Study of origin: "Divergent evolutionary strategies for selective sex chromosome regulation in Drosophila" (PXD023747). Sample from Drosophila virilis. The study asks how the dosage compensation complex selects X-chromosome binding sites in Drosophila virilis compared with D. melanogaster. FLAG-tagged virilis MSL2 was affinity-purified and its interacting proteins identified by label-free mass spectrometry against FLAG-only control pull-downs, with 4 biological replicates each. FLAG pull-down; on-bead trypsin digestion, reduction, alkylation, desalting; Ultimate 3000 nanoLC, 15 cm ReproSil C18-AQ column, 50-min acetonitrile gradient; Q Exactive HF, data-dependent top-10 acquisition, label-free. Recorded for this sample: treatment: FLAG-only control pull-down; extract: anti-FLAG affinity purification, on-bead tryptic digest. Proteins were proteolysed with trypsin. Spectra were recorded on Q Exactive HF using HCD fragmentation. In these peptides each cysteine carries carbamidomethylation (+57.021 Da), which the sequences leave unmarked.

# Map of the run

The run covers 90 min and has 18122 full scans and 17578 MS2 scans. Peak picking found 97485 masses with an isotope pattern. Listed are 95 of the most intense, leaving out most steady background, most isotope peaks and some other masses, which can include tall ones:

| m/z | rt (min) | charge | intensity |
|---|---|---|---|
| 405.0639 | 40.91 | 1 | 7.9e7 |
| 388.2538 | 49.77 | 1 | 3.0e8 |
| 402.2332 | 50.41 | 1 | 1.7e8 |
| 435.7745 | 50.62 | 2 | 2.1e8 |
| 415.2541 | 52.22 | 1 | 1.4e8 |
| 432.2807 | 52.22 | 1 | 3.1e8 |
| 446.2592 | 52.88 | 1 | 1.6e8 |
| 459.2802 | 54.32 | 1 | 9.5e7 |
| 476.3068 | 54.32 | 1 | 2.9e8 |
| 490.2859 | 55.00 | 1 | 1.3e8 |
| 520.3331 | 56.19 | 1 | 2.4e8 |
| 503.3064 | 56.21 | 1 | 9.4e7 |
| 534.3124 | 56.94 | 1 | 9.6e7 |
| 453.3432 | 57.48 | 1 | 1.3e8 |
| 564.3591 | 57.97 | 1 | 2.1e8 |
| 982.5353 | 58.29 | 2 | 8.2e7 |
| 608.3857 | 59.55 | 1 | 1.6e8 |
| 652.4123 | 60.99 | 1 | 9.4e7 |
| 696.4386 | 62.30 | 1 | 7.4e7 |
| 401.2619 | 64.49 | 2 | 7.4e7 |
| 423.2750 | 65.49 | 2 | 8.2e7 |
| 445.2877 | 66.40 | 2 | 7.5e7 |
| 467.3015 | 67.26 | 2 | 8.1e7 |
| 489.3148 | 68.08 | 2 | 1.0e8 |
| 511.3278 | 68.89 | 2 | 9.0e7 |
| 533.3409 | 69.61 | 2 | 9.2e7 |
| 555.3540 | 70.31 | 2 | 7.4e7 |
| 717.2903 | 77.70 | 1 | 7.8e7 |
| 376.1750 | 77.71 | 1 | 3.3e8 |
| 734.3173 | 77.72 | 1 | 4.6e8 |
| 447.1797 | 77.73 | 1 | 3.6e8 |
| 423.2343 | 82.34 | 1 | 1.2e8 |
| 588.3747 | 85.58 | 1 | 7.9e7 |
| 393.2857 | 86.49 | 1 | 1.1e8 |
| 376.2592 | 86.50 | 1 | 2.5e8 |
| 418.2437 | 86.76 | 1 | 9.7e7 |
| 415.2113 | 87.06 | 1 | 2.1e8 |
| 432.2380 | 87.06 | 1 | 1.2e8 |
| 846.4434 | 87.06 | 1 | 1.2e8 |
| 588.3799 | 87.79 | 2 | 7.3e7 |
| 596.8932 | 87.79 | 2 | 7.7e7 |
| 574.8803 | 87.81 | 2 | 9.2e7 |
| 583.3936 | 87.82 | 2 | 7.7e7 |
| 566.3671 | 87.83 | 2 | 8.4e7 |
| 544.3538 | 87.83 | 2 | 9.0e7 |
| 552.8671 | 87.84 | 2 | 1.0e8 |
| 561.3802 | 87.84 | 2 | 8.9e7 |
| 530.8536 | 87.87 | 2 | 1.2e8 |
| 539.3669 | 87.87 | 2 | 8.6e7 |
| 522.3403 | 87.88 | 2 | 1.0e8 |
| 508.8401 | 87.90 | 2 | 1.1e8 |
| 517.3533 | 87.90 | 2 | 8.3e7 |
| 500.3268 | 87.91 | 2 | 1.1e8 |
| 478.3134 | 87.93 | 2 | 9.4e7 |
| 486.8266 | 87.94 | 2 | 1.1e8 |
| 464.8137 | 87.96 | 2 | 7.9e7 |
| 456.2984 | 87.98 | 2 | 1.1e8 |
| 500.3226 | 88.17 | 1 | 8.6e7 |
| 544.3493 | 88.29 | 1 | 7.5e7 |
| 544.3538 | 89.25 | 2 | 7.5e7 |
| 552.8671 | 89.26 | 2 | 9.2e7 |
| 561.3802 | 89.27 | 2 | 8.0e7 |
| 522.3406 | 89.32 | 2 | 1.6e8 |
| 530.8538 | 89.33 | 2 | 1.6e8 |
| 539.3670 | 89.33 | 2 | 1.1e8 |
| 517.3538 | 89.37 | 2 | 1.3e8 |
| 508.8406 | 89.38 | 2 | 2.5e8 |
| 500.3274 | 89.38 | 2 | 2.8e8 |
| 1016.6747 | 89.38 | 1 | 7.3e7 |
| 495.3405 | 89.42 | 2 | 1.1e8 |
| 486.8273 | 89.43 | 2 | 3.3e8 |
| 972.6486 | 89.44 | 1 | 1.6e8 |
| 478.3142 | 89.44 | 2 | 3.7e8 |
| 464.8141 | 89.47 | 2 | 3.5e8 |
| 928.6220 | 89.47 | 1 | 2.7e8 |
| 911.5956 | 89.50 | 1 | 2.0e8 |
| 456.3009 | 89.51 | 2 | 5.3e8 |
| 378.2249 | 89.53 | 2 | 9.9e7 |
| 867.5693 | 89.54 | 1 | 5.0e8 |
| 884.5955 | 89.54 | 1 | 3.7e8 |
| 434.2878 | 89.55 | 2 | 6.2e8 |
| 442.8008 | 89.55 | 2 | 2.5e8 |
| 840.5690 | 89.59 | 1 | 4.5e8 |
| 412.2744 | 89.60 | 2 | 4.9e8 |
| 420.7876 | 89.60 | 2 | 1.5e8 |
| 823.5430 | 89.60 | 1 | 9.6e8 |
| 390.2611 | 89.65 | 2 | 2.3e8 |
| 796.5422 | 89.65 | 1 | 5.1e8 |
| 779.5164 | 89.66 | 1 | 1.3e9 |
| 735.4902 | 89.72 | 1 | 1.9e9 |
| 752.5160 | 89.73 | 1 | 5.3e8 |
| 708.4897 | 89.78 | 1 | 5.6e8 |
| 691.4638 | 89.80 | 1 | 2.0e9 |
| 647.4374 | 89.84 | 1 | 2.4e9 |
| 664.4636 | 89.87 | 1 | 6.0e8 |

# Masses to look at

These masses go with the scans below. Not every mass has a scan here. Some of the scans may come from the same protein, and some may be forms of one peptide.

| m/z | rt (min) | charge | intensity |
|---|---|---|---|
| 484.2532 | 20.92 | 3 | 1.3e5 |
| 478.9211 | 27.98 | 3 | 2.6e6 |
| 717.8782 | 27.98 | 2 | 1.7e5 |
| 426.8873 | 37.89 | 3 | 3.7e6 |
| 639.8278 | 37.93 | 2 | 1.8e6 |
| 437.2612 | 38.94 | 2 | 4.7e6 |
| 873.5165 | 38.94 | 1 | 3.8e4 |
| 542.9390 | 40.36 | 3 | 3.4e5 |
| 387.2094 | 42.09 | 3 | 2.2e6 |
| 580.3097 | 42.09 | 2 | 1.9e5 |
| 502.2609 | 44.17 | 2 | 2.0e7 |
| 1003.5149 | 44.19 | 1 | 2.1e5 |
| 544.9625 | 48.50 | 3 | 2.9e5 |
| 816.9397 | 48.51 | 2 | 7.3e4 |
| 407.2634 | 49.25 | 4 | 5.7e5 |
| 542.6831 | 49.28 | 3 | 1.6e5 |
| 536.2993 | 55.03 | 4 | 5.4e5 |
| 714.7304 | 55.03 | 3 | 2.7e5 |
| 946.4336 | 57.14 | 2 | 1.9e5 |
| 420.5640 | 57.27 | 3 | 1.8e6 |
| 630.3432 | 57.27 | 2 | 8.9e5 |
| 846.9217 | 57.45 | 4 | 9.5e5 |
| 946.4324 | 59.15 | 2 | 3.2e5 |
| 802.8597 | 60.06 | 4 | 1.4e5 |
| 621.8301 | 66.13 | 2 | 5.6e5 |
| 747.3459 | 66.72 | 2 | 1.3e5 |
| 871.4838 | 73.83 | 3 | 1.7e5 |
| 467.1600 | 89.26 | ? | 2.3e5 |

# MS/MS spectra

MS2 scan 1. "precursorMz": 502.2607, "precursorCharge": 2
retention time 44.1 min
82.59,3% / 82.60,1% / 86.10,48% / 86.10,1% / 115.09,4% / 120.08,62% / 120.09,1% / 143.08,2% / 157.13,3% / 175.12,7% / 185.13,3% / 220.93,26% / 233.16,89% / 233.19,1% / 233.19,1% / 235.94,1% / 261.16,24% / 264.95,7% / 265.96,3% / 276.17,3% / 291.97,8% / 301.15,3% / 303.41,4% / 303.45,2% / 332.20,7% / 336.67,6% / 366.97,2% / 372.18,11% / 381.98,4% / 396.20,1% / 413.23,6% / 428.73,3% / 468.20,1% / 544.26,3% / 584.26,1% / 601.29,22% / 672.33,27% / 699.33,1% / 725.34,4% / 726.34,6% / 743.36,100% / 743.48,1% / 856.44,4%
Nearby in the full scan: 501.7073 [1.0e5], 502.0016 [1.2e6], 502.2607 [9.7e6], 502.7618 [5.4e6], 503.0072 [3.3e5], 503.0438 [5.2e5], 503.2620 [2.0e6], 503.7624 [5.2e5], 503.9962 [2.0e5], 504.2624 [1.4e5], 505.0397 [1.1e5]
Ion assignments: 86.10 is imm L/I, 115.09 is internal AA-CO, 120.08 is imm F, 143.08 is internal AA, 157.13 is internal IA-CO, 175.12 is y1, 185.13 is internal IA, 233.16 is a2, 261.16 is b2, 276.17 is y2, 301.15 is y5++, 332.20 is b3, 336.67 is y6++, 372.18 is y7++, 396.20 is y3-NH3, 413.23 is y3, 428.73 is y8++, 544.26 is y4, 584.26 is y5-NH3, 601.29 is y5, 672.33 is y6, 725.34 is y7-H2O, 726.34 is y7-NH3, 743.36 is y7, 856.44 is y8
Proposed peptide: FIAAGMHTR [0.99]
From: Nuclear nucleic acid-binding protein C1D (Dvir\GJ18423, B4MCF6)

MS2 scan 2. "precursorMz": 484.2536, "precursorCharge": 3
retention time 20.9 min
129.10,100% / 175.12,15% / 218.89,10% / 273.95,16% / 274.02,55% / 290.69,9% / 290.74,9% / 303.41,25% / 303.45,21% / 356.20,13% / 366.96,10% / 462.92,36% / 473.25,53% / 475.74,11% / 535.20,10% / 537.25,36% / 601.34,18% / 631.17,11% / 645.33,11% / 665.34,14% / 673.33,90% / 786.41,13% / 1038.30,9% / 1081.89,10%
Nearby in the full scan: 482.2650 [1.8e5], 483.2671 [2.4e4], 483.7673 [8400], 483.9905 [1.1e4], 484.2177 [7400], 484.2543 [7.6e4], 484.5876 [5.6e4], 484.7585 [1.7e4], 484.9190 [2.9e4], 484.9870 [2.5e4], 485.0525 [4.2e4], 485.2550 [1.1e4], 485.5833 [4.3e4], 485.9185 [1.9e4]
Ion assignments: 175.12 is y1, 356.20 is b3, 462.92 is precursor-CH4SO+++, 473.25 is y4-CH4SO, 537.25 is y4, 601.34 is y5-CH4SO, 645.33 is a6, 665.34 is y5, 673.33 is b6, 786.41 is b7
Proposed peptide: RAQSTEIKSQM[+15.9949]R [0.90]
From: Exosome complex component 10 homolog (Dvir\GJ23053, B4M173)

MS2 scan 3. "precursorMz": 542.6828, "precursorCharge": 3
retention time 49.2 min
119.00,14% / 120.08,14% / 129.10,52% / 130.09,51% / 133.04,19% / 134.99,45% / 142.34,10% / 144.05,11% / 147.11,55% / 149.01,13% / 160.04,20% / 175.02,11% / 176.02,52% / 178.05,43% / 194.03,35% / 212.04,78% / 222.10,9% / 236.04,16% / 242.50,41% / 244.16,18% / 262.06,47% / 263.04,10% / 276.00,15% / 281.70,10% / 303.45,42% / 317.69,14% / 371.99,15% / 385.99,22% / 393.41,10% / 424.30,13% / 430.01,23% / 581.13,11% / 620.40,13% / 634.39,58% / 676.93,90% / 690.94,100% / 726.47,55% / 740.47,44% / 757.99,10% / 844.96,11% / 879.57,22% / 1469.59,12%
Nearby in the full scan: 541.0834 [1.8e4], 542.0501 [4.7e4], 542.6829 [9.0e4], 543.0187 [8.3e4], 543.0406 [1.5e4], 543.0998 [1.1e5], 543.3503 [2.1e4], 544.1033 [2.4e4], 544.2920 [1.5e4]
Ion assignments: 129.10 is y1-H2O, 130.09 is y1-NH3, 147.11 is y1, 317.69 is b6++, 634.39 is b6, 690.94 is b13++, 740.47 is b14++, 879.57 is y8
Proposed peptide: LLGRGHLPARPVIVK [0.85]
From: Large ribosomal subunit protein uL15 (Dvir\GJ17732, B4LT63)

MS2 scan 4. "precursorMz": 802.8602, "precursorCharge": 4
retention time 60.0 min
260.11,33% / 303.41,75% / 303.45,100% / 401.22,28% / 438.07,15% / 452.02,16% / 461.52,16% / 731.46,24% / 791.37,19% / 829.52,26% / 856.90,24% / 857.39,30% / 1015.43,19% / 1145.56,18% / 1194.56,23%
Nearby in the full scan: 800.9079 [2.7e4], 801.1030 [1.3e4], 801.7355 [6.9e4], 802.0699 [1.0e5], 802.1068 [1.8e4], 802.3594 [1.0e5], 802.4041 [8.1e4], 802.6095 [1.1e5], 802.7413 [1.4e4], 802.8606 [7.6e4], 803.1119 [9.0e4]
Ion assignments: 260.11 is b2, 401.22 is y6++, 791.37 is y13++, 856.90 is y14++, 1015.43 is b9-NH3, 1194.56 is y9
Proposed peptide: MQGSEEEKIQAMMMQSTADYDPKTYHR at M+3 [0.60]
From: E3 ubiquitin-protein ligase RBBP6 (Dvir\GJ20426, B4LPE7), if the peptide is right

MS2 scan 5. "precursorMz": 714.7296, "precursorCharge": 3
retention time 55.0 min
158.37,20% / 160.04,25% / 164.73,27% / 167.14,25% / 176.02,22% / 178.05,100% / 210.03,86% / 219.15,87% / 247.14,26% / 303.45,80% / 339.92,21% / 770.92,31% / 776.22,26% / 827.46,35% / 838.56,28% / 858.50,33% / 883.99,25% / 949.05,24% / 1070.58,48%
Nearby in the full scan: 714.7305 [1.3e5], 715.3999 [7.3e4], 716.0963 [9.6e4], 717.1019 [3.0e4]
Ion assignments: 219.15 is a2, 247.14 is b2, 770.92 is y14++, 827.46 is y15++, 858.50 is y8, 883.99 is y16++, 1070.58 is y10
Proposed peptide: VFEIILDKNPDMAAGRKPK [0.90]
From: Eukaryotic translation initiation factor 2 subunit 2 (Dvir\GJ13811, B4LGP4)

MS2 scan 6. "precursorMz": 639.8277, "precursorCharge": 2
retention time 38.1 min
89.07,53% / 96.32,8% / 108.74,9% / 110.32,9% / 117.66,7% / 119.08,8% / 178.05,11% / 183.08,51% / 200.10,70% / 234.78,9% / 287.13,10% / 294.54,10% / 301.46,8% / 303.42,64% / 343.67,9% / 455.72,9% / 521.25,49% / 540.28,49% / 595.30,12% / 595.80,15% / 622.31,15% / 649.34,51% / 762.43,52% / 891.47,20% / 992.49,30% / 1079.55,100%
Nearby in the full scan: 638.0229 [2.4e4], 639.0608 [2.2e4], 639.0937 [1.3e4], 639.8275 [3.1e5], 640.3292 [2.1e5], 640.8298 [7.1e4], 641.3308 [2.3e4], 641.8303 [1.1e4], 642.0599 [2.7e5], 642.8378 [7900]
Ion assignments: 183.08 is b2-NH3, 200.10 is b2, 287.13 is b3, 521.25 is y4, 540.28 is y9++, 595.30 is y10-H2O++, 595.80 is y10-NH3++, 649.34 is y5, 762.43 is y6, 891.47 is y7, 1079.55 is y9
Proposed peptide: AQSTEIKSQMR [0.99]
From: Exosome complex component 10 homolog (Dvir\GJ23053, B4M173)

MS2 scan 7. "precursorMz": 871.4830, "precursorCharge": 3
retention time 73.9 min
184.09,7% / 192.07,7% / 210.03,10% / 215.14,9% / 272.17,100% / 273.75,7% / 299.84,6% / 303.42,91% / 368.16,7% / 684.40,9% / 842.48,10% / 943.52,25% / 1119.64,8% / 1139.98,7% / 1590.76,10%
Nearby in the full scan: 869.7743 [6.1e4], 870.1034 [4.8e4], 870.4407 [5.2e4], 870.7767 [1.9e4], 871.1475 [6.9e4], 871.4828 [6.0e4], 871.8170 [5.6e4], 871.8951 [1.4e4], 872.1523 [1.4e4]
Ion assignments: 215.14 is b2, 272.17 is y2, 684.40 is y6, 842.48 is y8, 943.52 is y9
Proposed peptide: TIASVLQSQIIANDTLTSAALLDPR at M+1 [0.60]
From: Dref (Dvir\Dref, B4M9F2), if the peptide is right

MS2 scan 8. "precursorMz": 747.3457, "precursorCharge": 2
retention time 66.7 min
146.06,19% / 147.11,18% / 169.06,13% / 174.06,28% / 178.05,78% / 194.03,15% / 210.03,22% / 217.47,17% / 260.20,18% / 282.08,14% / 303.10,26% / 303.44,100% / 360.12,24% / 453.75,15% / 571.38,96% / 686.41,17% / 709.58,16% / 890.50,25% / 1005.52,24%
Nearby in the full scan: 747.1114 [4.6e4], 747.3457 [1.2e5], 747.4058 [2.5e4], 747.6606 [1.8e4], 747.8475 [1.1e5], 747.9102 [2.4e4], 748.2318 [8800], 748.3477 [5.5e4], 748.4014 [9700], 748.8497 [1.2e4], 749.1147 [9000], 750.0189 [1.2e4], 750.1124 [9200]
Ion assignments: 146.06 is a1, 147.11 is y1, 174.06 is b1, 260.20 is y2, 303.10 is b2, 360.12 is b3, 571.38 is y5, 686.41 is y6, 890.50 is y8, 1005.52 is y9
Proposed peptide: [+42.0106]-MEGEDGFDPTLLK [0.99]
From: Eukaryotic translation initiation factor 2 subunit 2 (Dvir\GJ13811, B4LGP4)

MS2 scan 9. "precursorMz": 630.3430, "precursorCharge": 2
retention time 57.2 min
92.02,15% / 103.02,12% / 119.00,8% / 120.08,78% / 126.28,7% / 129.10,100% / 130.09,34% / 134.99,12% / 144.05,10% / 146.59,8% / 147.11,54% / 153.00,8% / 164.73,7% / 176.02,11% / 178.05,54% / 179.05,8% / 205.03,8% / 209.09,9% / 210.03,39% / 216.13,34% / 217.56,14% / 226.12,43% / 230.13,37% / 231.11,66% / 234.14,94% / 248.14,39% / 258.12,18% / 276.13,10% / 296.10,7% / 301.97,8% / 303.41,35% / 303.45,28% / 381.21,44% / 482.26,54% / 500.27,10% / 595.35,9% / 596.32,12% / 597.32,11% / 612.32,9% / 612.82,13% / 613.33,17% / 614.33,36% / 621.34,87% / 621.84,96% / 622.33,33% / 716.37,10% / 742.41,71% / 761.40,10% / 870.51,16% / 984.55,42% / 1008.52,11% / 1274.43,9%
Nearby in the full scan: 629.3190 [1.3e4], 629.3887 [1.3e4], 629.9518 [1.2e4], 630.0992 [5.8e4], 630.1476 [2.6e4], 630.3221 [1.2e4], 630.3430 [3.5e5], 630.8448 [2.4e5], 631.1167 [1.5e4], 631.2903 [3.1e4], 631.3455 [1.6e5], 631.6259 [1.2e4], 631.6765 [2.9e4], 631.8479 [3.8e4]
Ion assignments: 120.08 is imm F, 129.10 is y1-H2O, 130.09 is y1-NH3, 147.11 is y1, 216.13 is y2-H2O, 234.14 is y2, 248.14 is a2, 258.12 is b2-H2O, 276.13 is b2, 381.21 is y3, 482.26 is y4, 500.27 is b4-H2O, 614.33 is b5-NH3, 621.34 is precursor-H2O++, 621.84 is precursor-NH3++, 742.41 is y6, 761.40 is b6-NH3, 870.51 is y7, 984.55 is y8, 1008.52 is b8-H2O
Proposed peptide: QFNKLFTFSK [0.99]
From: Exosome complex component 10 homolog (Dvir\GJ23053, B4M173)

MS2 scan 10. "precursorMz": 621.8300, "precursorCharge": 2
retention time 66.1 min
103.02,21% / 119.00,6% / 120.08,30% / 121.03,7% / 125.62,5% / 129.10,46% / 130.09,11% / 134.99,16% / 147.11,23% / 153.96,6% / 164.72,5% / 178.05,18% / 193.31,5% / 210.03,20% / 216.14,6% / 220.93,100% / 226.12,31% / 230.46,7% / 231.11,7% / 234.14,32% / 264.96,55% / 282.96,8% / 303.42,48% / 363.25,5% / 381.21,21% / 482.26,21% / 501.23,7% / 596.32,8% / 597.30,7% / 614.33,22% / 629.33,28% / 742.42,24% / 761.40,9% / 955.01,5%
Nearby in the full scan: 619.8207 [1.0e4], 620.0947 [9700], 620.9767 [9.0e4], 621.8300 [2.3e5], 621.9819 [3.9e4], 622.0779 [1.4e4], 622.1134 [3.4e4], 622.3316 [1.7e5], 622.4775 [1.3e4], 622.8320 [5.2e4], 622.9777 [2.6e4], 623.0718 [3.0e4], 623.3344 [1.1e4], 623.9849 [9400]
Compared with scan 9, the neutral mass is about 17.03 Da lighter. The peaks in common include that scan's y1, y2, y3, y4 and y6.
Ion assignments: 120.08 is imm F, 129.10 is y1-H2O, 130.09 is y1-NH3, 147.11 is y1, 216.14 is y2-H2O, 231.11 is a2, 234.14 is y2, 381.21 is y3, 482.26 is y4, 596.32 is b5-H2O, 597.30 is b5-NH3, 614.33 is b5, 629.33 is y5, 742.42 is y6, 761.40 is b6
Proposed peptide: [-17.0265]-QFNKLFTFSK [0.99]
From: Exosome complex component 10 homolog (Dvir\GJ23053, B4M173)

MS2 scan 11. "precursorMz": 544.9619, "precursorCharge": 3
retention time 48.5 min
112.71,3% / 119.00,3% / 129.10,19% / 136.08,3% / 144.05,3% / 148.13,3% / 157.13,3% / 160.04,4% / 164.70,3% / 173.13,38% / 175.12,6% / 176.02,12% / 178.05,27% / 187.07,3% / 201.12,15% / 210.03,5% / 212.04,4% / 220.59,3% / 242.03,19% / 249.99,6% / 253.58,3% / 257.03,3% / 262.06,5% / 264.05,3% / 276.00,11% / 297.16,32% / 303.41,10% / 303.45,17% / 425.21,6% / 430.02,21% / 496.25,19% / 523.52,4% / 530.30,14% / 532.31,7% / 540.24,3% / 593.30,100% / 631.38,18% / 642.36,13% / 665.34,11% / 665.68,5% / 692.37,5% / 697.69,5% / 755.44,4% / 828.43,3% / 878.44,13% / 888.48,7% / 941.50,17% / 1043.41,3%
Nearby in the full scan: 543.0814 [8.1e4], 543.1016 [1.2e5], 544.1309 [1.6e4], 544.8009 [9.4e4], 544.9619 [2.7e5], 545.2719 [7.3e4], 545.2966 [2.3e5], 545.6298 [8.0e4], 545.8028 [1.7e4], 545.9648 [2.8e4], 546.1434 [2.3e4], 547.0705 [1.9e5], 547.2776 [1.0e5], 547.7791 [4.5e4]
Ion assignments: 136.08 is imm Y, 175.12 is y1, 187.07 is internal GE, 297.16 is y5++, 425.21 is y3, 496.25 is y4, 593.30 is y5, 642.36 is b6, 692.37 is y6, 755.44 is b7, 878.44 is y8, 941.50 is b9
Proposed peptide: IKGQSQIGEVPASYR [0.99]
From: E3 ubiquitin-protein ligase RBBP6 (Dvir\GJ20426, B4LPE7)

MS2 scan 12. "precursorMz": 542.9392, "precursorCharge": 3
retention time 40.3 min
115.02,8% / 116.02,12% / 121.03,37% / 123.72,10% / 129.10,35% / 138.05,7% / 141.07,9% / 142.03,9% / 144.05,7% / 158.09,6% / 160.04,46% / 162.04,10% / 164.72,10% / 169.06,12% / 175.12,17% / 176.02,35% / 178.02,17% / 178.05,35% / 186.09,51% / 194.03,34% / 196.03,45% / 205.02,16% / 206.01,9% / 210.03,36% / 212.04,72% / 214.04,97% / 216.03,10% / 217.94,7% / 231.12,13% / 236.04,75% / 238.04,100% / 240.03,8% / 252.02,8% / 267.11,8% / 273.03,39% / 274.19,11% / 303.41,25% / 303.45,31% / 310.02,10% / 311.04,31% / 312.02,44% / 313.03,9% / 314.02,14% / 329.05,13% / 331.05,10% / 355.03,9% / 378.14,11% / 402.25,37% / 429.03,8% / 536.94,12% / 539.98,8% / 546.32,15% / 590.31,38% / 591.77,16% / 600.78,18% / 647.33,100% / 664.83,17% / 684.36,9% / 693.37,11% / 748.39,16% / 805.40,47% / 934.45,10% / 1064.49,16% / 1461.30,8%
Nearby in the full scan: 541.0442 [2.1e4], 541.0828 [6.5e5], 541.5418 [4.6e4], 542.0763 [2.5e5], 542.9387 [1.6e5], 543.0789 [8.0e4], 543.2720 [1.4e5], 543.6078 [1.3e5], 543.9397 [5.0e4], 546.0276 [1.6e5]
Ion assignments: 158.09 is a2, 169.06 is b2-NH3, 175.12 is y1, 186.09 is b2, 274.19 is y2, 402.25 is y3, 536.94 is precursor-H2O+++, 546.32 is b5-H2O, 590.31 is y5, 591.77 is y11-H2O++, 600.78 is y11++, 647.33 is y6, 664.83 is y12++, 693.37 is b6, 748.39 is y7, 805.40 is y8, 934.45 is y9
Proposed peptide: ANIKHEEGTGGMQVR [0.99]
From: Dref (Dvir\Dref, B4M9F2)

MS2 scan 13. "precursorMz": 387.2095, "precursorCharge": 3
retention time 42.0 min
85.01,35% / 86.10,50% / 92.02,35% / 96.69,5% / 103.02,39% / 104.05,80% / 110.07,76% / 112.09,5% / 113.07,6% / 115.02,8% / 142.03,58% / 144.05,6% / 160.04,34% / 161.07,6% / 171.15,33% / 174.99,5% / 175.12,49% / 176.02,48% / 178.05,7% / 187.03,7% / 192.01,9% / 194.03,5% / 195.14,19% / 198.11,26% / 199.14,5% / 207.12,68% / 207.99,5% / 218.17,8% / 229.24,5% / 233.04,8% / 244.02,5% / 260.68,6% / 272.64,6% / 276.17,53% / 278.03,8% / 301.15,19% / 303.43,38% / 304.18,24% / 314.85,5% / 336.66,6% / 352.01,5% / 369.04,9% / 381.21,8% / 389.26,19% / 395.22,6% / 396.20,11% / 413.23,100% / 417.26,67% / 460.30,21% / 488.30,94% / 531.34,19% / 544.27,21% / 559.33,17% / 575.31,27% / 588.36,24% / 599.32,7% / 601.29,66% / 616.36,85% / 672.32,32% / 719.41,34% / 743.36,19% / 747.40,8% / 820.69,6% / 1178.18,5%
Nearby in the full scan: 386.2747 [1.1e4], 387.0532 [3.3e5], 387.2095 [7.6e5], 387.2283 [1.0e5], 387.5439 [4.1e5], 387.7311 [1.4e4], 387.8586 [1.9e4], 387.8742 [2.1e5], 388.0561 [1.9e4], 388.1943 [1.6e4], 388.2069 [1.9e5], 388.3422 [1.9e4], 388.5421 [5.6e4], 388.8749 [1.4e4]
Against scan 1, the neutral mass is about 156.10 Da heavier. Recurring here: scan 1's y2, y3, y4, y5, y5++, y6, y6++ and y7. Moved by the same mass: that scan's b2 to 417.26 (b3 here), b3 to 488.30 (b4 here).
Ion assignments: 86.10 is imm L/I, 104.05 is imm M, 110.07 is imm H, 112.09 is imm R-NH3, 175.12 is y1, 198.11 is y3-H2O++, 207.12 is y3++, 272.64 is y4++, 276.17 is y2, 301.15 is y5++, 304.18 is b2, 336.66 is y6++, 381.21 is precursor-H2O+++, 389.26 is a3, 395.22 is y3-H2O, 396.20 is y3-NH3, 413.23 is y3, 417.26 is b3, 460.30 is a4, 488.30 is b4, 531.34 is a5, 544.27 is y4, 559.33 is b5, 588.36 is a6, 599.32 is b6-NH3, 601.29 is y5, 616.36 is b6, 672.32 is y6, 743.36 is y7, 747.40 is b7
Proposed peptide: RFIAAGMHTR [0.99]
From: Nuclear nucleic acid-binding protein C1D (Dvir\GJ18423, B4MCF6)

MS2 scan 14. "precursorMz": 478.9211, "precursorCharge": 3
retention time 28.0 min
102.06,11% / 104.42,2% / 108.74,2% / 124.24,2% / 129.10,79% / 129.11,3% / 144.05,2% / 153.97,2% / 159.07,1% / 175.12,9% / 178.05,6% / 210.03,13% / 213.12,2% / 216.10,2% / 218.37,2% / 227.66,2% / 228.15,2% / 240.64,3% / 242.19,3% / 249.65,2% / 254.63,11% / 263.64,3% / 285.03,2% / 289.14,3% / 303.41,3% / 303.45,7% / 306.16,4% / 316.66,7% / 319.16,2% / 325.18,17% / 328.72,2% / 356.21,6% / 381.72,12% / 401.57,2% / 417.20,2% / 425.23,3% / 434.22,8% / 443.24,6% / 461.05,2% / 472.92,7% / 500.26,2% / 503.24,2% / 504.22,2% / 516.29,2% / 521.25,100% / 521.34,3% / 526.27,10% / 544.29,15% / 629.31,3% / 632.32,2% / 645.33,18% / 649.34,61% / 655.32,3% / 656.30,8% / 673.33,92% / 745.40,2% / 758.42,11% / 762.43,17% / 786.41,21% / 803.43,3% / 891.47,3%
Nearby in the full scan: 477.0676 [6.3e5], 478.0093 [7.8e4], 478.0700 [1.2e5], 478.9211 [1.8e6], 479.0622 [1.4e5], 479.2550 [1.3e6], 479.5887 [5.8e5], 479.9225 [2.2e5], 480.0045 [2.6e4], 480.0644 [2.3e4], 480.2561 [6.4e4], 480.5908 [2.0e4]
Against scan 2, this peptide measures about 16.00 Da lighter. Shared peaks include scan 2's b3, b6, b7 and y1. Moved by the same mass: that scan's y4 to 521.25, y5 to 649.34.
Ion assignments: 102.06 is imm E, 129.11 is a1, 175.12 is y1, 213.12 is b4-H2O++, 216.10 is internal QS, 228.15 is b2, 242.19 is internal IK, 263.64 is b5-H2O++, 289.14 is y2-NH3, 306.16 is y2, 316.66 is y5-NH3++, 325.18 is y5++, 356.21 is b3, 381.72 is y6++, 425.23 is b4-H2O, 434.22 is y3, 443.24 is b4, 472.92 is precursor-H2O+++, 503.24 is y4-H2O, 504.22 is y4-NH3, 516.29 is a5, 521.25 is y4, 526.27 is b5-H2O, 544.29 is b5, 632.32 is y5-NH3, 645.33 is a6, 649.34 is y5, 655.32 is b6-H2O, 656.30 is b6-NH3, 673.33 is b6, 745.40 is y6-NH3, 758.42 is a7, 762.43 is y6, 786.41 is b7, 891.47 is y7
Proposed peptide: RAQSTEIKSQMR [0.99]
From: Exosome complex component 10 homolog (Dvir\GJ23053, B4M173)

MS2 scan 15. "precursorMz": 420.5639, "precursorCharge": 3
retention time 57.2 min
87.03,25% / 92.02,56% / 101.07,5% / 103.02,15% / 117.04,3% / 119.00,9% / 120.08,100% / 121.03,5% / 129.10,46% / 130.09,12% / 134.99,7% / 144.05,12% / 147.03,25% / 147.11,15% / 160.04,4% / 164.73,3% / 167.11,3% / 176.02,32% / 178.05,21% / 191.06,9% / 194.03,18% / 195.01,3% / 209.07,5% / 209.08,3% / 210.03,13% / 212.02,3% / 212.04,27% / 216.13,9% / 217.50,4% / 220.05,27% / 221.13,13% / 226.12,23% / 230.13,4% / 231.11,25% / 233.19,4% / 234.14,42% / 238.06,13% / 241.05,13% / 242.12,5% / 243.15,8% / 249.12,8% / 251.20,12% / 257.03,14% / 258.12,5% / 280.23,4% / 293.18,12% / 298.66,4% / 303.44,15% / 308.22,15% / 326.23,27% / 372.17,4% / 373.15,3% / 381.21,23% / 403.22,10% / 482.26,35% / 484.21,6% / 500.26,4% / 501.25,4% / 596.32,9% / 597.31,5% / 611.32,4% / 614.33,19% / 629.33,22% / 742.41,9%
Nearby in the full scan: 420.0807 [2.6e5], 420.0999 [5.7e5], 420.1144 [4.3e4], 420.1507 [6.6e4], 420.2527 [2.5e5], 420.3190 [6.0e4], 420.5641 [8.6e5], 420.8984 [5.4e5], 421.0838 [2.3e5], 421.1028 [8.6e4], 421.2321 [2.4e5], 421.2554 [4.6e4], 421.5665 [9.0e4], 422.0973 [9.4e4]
Same neutral mass as scan 9, at another charge and at about the same time. Shared peaks include that scan's y1, y2, y3, y4 and y6.
Ion assignments: 101.07 is a1, 120.08 is imm F, 129.10 is y1-H2O, 130.09 is y1-NH3, 147.11 is y1, 216.13 is y2-H2O, 234.14 is y2, 258.12 is b2-H2O, 372.17 is b3-H2O, 373.15 is b3-NH3, 381.21 is y3, 482.26 is y4, 500.26 is b4-H2O, 501.25 is b4-NH3, 611.32 is y5-H2O, 614.33 is b5-NH3, 629.33 is y5, 742.41 is y6
Proposed peptide: QFNKLFTFSK [0.99]
From: Exosome complex component 10 homolog (Dvir\GJ23053, B4M173)

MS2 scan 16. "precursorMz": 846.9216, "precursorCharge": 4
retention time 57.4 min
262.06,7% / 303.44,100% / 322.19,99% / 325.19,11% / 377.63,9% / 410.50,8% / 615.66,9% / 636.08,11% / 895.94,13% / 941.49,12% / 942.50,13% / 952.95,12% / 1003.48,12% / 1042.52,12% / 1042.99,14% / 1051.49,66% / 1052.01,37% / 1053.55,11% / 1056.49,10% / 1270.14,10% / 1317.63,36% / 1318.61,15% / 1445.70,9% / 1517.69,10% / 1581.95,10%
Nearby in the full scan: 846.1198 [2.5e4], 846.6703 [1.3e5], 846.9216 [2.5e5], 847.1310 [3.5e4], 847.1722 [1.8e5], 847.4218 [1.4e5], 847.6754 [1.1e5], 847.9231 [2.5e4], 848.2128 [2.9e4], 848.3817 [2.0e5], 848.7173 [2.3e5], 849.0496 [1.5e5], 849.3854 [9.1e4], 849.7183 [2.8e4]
Ion assignments: 322.19 is y2, 325.19 is internal PVQ, 941.49 is y7, 942.50 is y7 isotope, 1042.52 is y18-H2O++, 1042.99 is y18-NH3++, 1051.49 is y18++, 1270.14 is y22++, 1317.63 is y10, 1445.70 is y11
Proposed peptide: TQAQSSNKPVQLPTNTATAQNFDYKNVDFR at M+1 [0.25]; TQAQSSNKPVQLPTNTATAQN[+0.9840]FDYKNVDFR [0.20]; TQAQSSNKPVQLPTN[+0.9840]TATAQNFDYKNVDFR [0.05]
Deamidation and a 13C precursor both add about 1 Da.
From: Exosome complex component 10 homolog (Dvir\GJ23053, B4M173), if the peptide is right

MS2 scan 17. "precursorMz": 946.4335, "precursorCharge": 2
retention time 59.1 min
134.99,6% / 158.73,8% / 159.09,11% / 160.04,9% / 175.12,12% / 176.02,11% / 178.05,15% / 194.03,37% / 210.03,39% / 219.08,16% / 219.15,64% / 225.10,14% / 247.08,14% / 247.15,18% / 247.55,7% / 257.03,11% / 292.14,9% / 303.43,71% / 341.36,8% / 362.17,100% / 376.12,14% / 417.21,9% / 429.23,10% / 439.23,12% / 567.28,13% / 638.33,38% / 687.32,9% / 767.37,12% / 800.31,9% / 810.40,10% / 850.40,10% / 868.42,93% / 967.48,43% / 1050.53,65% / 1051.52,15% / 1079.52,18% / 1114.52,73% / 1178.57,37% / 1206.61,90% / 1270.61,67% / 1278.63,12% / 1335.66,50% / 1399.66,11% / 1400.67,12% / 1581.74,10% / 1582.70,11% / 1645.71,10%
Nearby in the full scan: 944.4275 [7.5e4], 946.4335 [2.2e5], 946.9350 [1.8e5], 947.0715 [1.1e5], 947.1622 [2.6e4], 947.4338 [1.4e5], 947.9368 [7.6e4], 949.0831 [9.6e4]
Ion assignments: 175.12 is y1, 219.08 is internal DM-CO, 219.15 is a2, 247.08 is internal DM, 247.15 is b2, 362.17 is b3, 376.12 is internal DME, 439.23 is y3, 638.33 is y5, 767.37 is y6, 850.40 is y7-H2O, 868.42 is y7, 967.48 is y8, 1114.52 is y9, 1270.61 is y11, 1335.66 is y12-CH4SO, 1399.66 is y12, 1400.67 is y12 isotope, 1645.71 is y14
Proposed peptide: FVDMEGVM[+15.9949]VTEAQYTR [0.99]
From: Nuclear nucleic acid-binding protein C1D (Dvir\GJ18423, B4MCF6)

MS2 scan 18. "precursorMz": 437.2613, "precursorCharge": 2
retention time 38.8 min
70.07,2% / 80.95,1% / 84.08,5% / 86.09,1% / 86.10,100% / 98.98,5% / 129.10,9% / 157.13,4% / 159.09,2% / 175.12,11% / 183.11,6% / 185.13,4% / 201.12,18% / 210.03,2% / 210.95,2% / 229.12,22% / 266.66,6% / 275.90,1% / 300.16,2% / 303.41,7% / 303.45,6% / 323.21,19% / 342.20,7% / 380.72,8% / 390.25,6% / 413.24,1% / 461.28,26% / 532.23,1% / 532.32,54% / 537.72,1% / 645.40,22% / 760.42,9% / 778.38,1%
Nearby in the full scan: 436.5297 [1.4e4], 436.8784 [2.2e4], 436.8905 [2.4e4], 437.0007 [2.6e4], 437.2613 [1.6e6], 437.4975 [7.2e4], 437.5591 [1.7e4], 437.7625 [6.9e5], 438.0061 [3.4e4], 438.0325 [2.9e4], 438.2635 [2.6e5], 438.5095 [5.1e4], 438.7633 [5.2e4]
Ion assignments: 84.08 is imm K-NH3, 86.10 is imm L/I, 157.13 is internal IA-CO, 175.12 is y1, 185.13 is internal IA, 201.12 is a2, 229.12 is b2, 266.66 is y5++, 300.16 is internal DIA, 323.21 is y6++, 342.20 is b3, 380.72 is y7++, 390.25 is y3, 413.24 is b4, 461.28 is y4, 532.32 is y5, 645.40 is y6, 760.42 is y7
Proposed peptide: LDIAASKR [0.99]
From: Nuclear nucleic acid-binding protein C1D (Dvir\GJ18423, B4MCF6)

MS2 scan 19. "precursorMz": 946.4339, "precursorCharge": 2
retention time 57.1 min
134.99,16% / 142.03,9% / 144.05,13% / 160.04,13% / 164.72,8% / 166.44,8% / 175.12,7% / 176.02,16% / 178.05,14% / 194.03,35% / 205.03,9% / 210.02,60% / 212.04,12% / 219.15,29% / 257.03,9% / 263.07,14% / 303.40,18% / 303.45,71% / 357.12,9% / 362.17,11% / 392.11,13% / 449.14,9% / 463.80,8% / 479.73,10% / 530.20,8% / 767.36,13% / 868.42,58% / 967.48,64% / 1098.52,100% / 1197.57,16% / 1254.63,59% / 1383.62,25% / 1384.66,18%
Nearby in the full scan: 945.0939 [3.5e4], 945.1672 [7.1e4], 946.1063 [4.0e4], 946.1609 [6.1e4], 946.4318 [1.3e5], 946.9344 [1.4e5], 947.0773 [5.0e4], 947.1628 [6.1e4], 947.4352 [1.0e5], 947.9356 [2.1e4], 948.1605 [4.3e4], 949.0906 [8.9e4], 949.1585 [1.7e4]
Same precursor as scan 17, but 2 min earlier. A modification may sit on another residue here, which would move the fragments between the two sites. Shared peaks include that scan's b3, y1, y6, y7 and y8.
Ion assignments: 175.12 is y1, 219.15 is a2, 263.07 is internal DM[+15.9949], 362.17 is b3, 392.11 is internal DM[+15.9949]E, 449.14 is internal DM[+15.9949]EG, 767.36 is y6, 868.42 is y7, 967.48 is y8, 1098.52 is y9, 1197.57 is y10, 1254.63 is y11
Proposed peptide: FVDM[+15.9949]EGVMVTEAQYTR [0.99]
From: Nuclear nucleic acid-binding protein C1D (Dvir\GJ18423, B4MCF6)

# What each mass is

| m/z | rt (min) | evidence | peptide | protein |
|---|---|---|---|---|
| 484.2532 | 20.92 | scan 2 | RAQSTEIKSQM[+15.9949]R | Exosome complex component 10 homolog (B4M173) |
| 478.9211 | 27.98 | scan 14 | RAQSTEIKSQMR | Exosome complex component 10 homolog (B4M173) |
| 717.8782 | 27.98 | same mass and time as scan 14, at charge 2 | RAQSTEIKSQMR | Exosome complex component 10 homolog (B4M173) |
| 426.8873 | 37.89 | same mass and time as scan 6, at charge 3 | AQSTEIKSQMR | Exosome complex component 10 homolog (B4M173) |
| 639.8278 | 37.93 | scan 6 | AQSTEIKSQMR | Exosome complex component 10 homolog (B4M173) |
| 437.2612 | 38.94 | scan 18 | LDIAASKR | Nuclear nucleic acid-binding protein C1D (B4MCF6) |
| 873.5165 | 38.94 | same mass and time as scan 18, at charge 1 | LDIAASKR | Nuclear nucleic acid-binding protein C1D (B4MCF6) |
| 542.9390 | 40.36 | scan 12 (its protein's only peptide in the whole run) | ANIKHEEGTGGMQVR | Dvir\Dref (rests on one peptide) |
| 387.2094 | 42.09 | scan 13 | RFIAAGMHTR | Nuclear nucleic acid-binding protein C1D (B4MCF6) |
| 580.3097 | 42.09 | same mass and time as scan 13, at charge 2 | RFIAAGMHTR | Nuclear nucleic acid-binding protein C1D (B4MCF6) |
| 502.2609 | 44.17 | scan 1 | FIAAGMHTR | Nuclear nucleic acid-binding protein C1D (B4MCF6) |
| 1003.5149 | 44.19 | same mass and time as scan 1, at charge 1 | FIAAGMHTR | Nuclear nucleic acid-binding protein C1D (B4MCF6) |
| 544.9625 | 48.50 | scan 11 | IKGQSQIGEVPASYR | E3 ubiquitin-protein ligase RBBP6 (B4LPE7) |
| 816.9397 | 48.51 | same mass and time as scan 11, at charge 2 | IKGQSQIGEVPASYR | E3 ubiquitin-protein ligase RBBP6 (B4LPE7) |
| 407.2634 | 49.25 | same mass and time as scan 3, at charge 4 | LLGRGHLPARPVIVK | Large ribosomal subunit protein uL15 (B4LT63) |
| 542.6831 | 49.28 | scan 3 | LLGRGHLPARPVIVK | Large ribosomal subunit protein uL15 (B4LT63) |
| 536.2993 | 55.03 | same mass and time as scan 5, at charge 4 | VFEIILDKNPDMAAGRKPK | Eukaryotic translation initiation factor 2 subunit 2 (B4LGP4) |
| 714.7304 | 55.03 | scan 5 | VFEIILDKNPDMAAGRKPK | Eukaryotic translation initiation factor 2 subunit 2 (B4LGP4) |
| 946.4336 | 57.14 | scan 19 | FVDM[+15.9949]EGVMVTEAQYTR | Nuclear nucleic acid-binding protein C1D (B4MCF6) |
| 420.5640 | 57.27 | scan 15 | QFNKLFTFSK | Exosome complex component 10 homolog (B4M173) |
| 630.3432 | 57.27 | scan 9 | QFNKLFTFSK | Exosome complex component 10 homolog (B4M173) |
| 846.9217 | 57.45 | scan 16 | TQAQSSNKPVQLPTNTATAQNFDYKNVDFR at M+1 (only a guess) | Exosome complex component 10 homolog (B4M173), if the peptide is right |
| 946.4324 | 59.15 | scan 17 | FVDMEGVM[+15.9949]VTEAQYTR | Nuclear nucleic acid-binding protein C1D (B4MCF6) |
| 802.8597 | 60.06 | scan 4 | MQGSEEEKIQAMMMQSTADYDPKTYHR at M+3 (uncertain) | E3 ubiquitin-protein ligase RBBP6 (B4LPE7), if the peptide is right |
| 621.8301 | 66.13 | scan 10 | [-17.0265]-QFNKLFTFSK | Exosome complex component 10 homolog (B4M173) |
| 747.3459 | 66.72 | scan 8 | [+42.0106]-MEGEDGFDPTLLK | Eukaryotic translation initiation factor 2 subunit 2 (B4LGP4) |
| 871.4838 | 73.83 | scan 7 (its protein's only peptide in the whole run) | TIASVLQSQIIANDTLTSAALLDPR at M+1 (uncertain) | Dvir\Dref, if the peptide is right (rests on one peptide) |
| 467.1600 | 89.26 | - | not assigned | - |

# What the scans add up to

- Scans 1, 13, 17, 18 and 19: 4 peptides of Nuclear nucleic acid-binding protein C1D (Dvir\GJ18423, B4MCF6). These scans cover residues 118-150 of its 164 residues.
- Scans 2, 6, 9, 10, 14 and 15: 3 peptides of Exosome complex component 10 homolog (Dvir\GJ23053, B4M173). These scans cover residues 865-876 and 888-897 of its 904 residues. Scan 16 may belong here too.
- Scans 5 and 8: 2 peptides of Eukaryotic translation initiation factor 2 subunit 2 (Dvir\GJ13811, B4LGP4). These scans cover residues 1-13 and 163-181 of its 313 residues.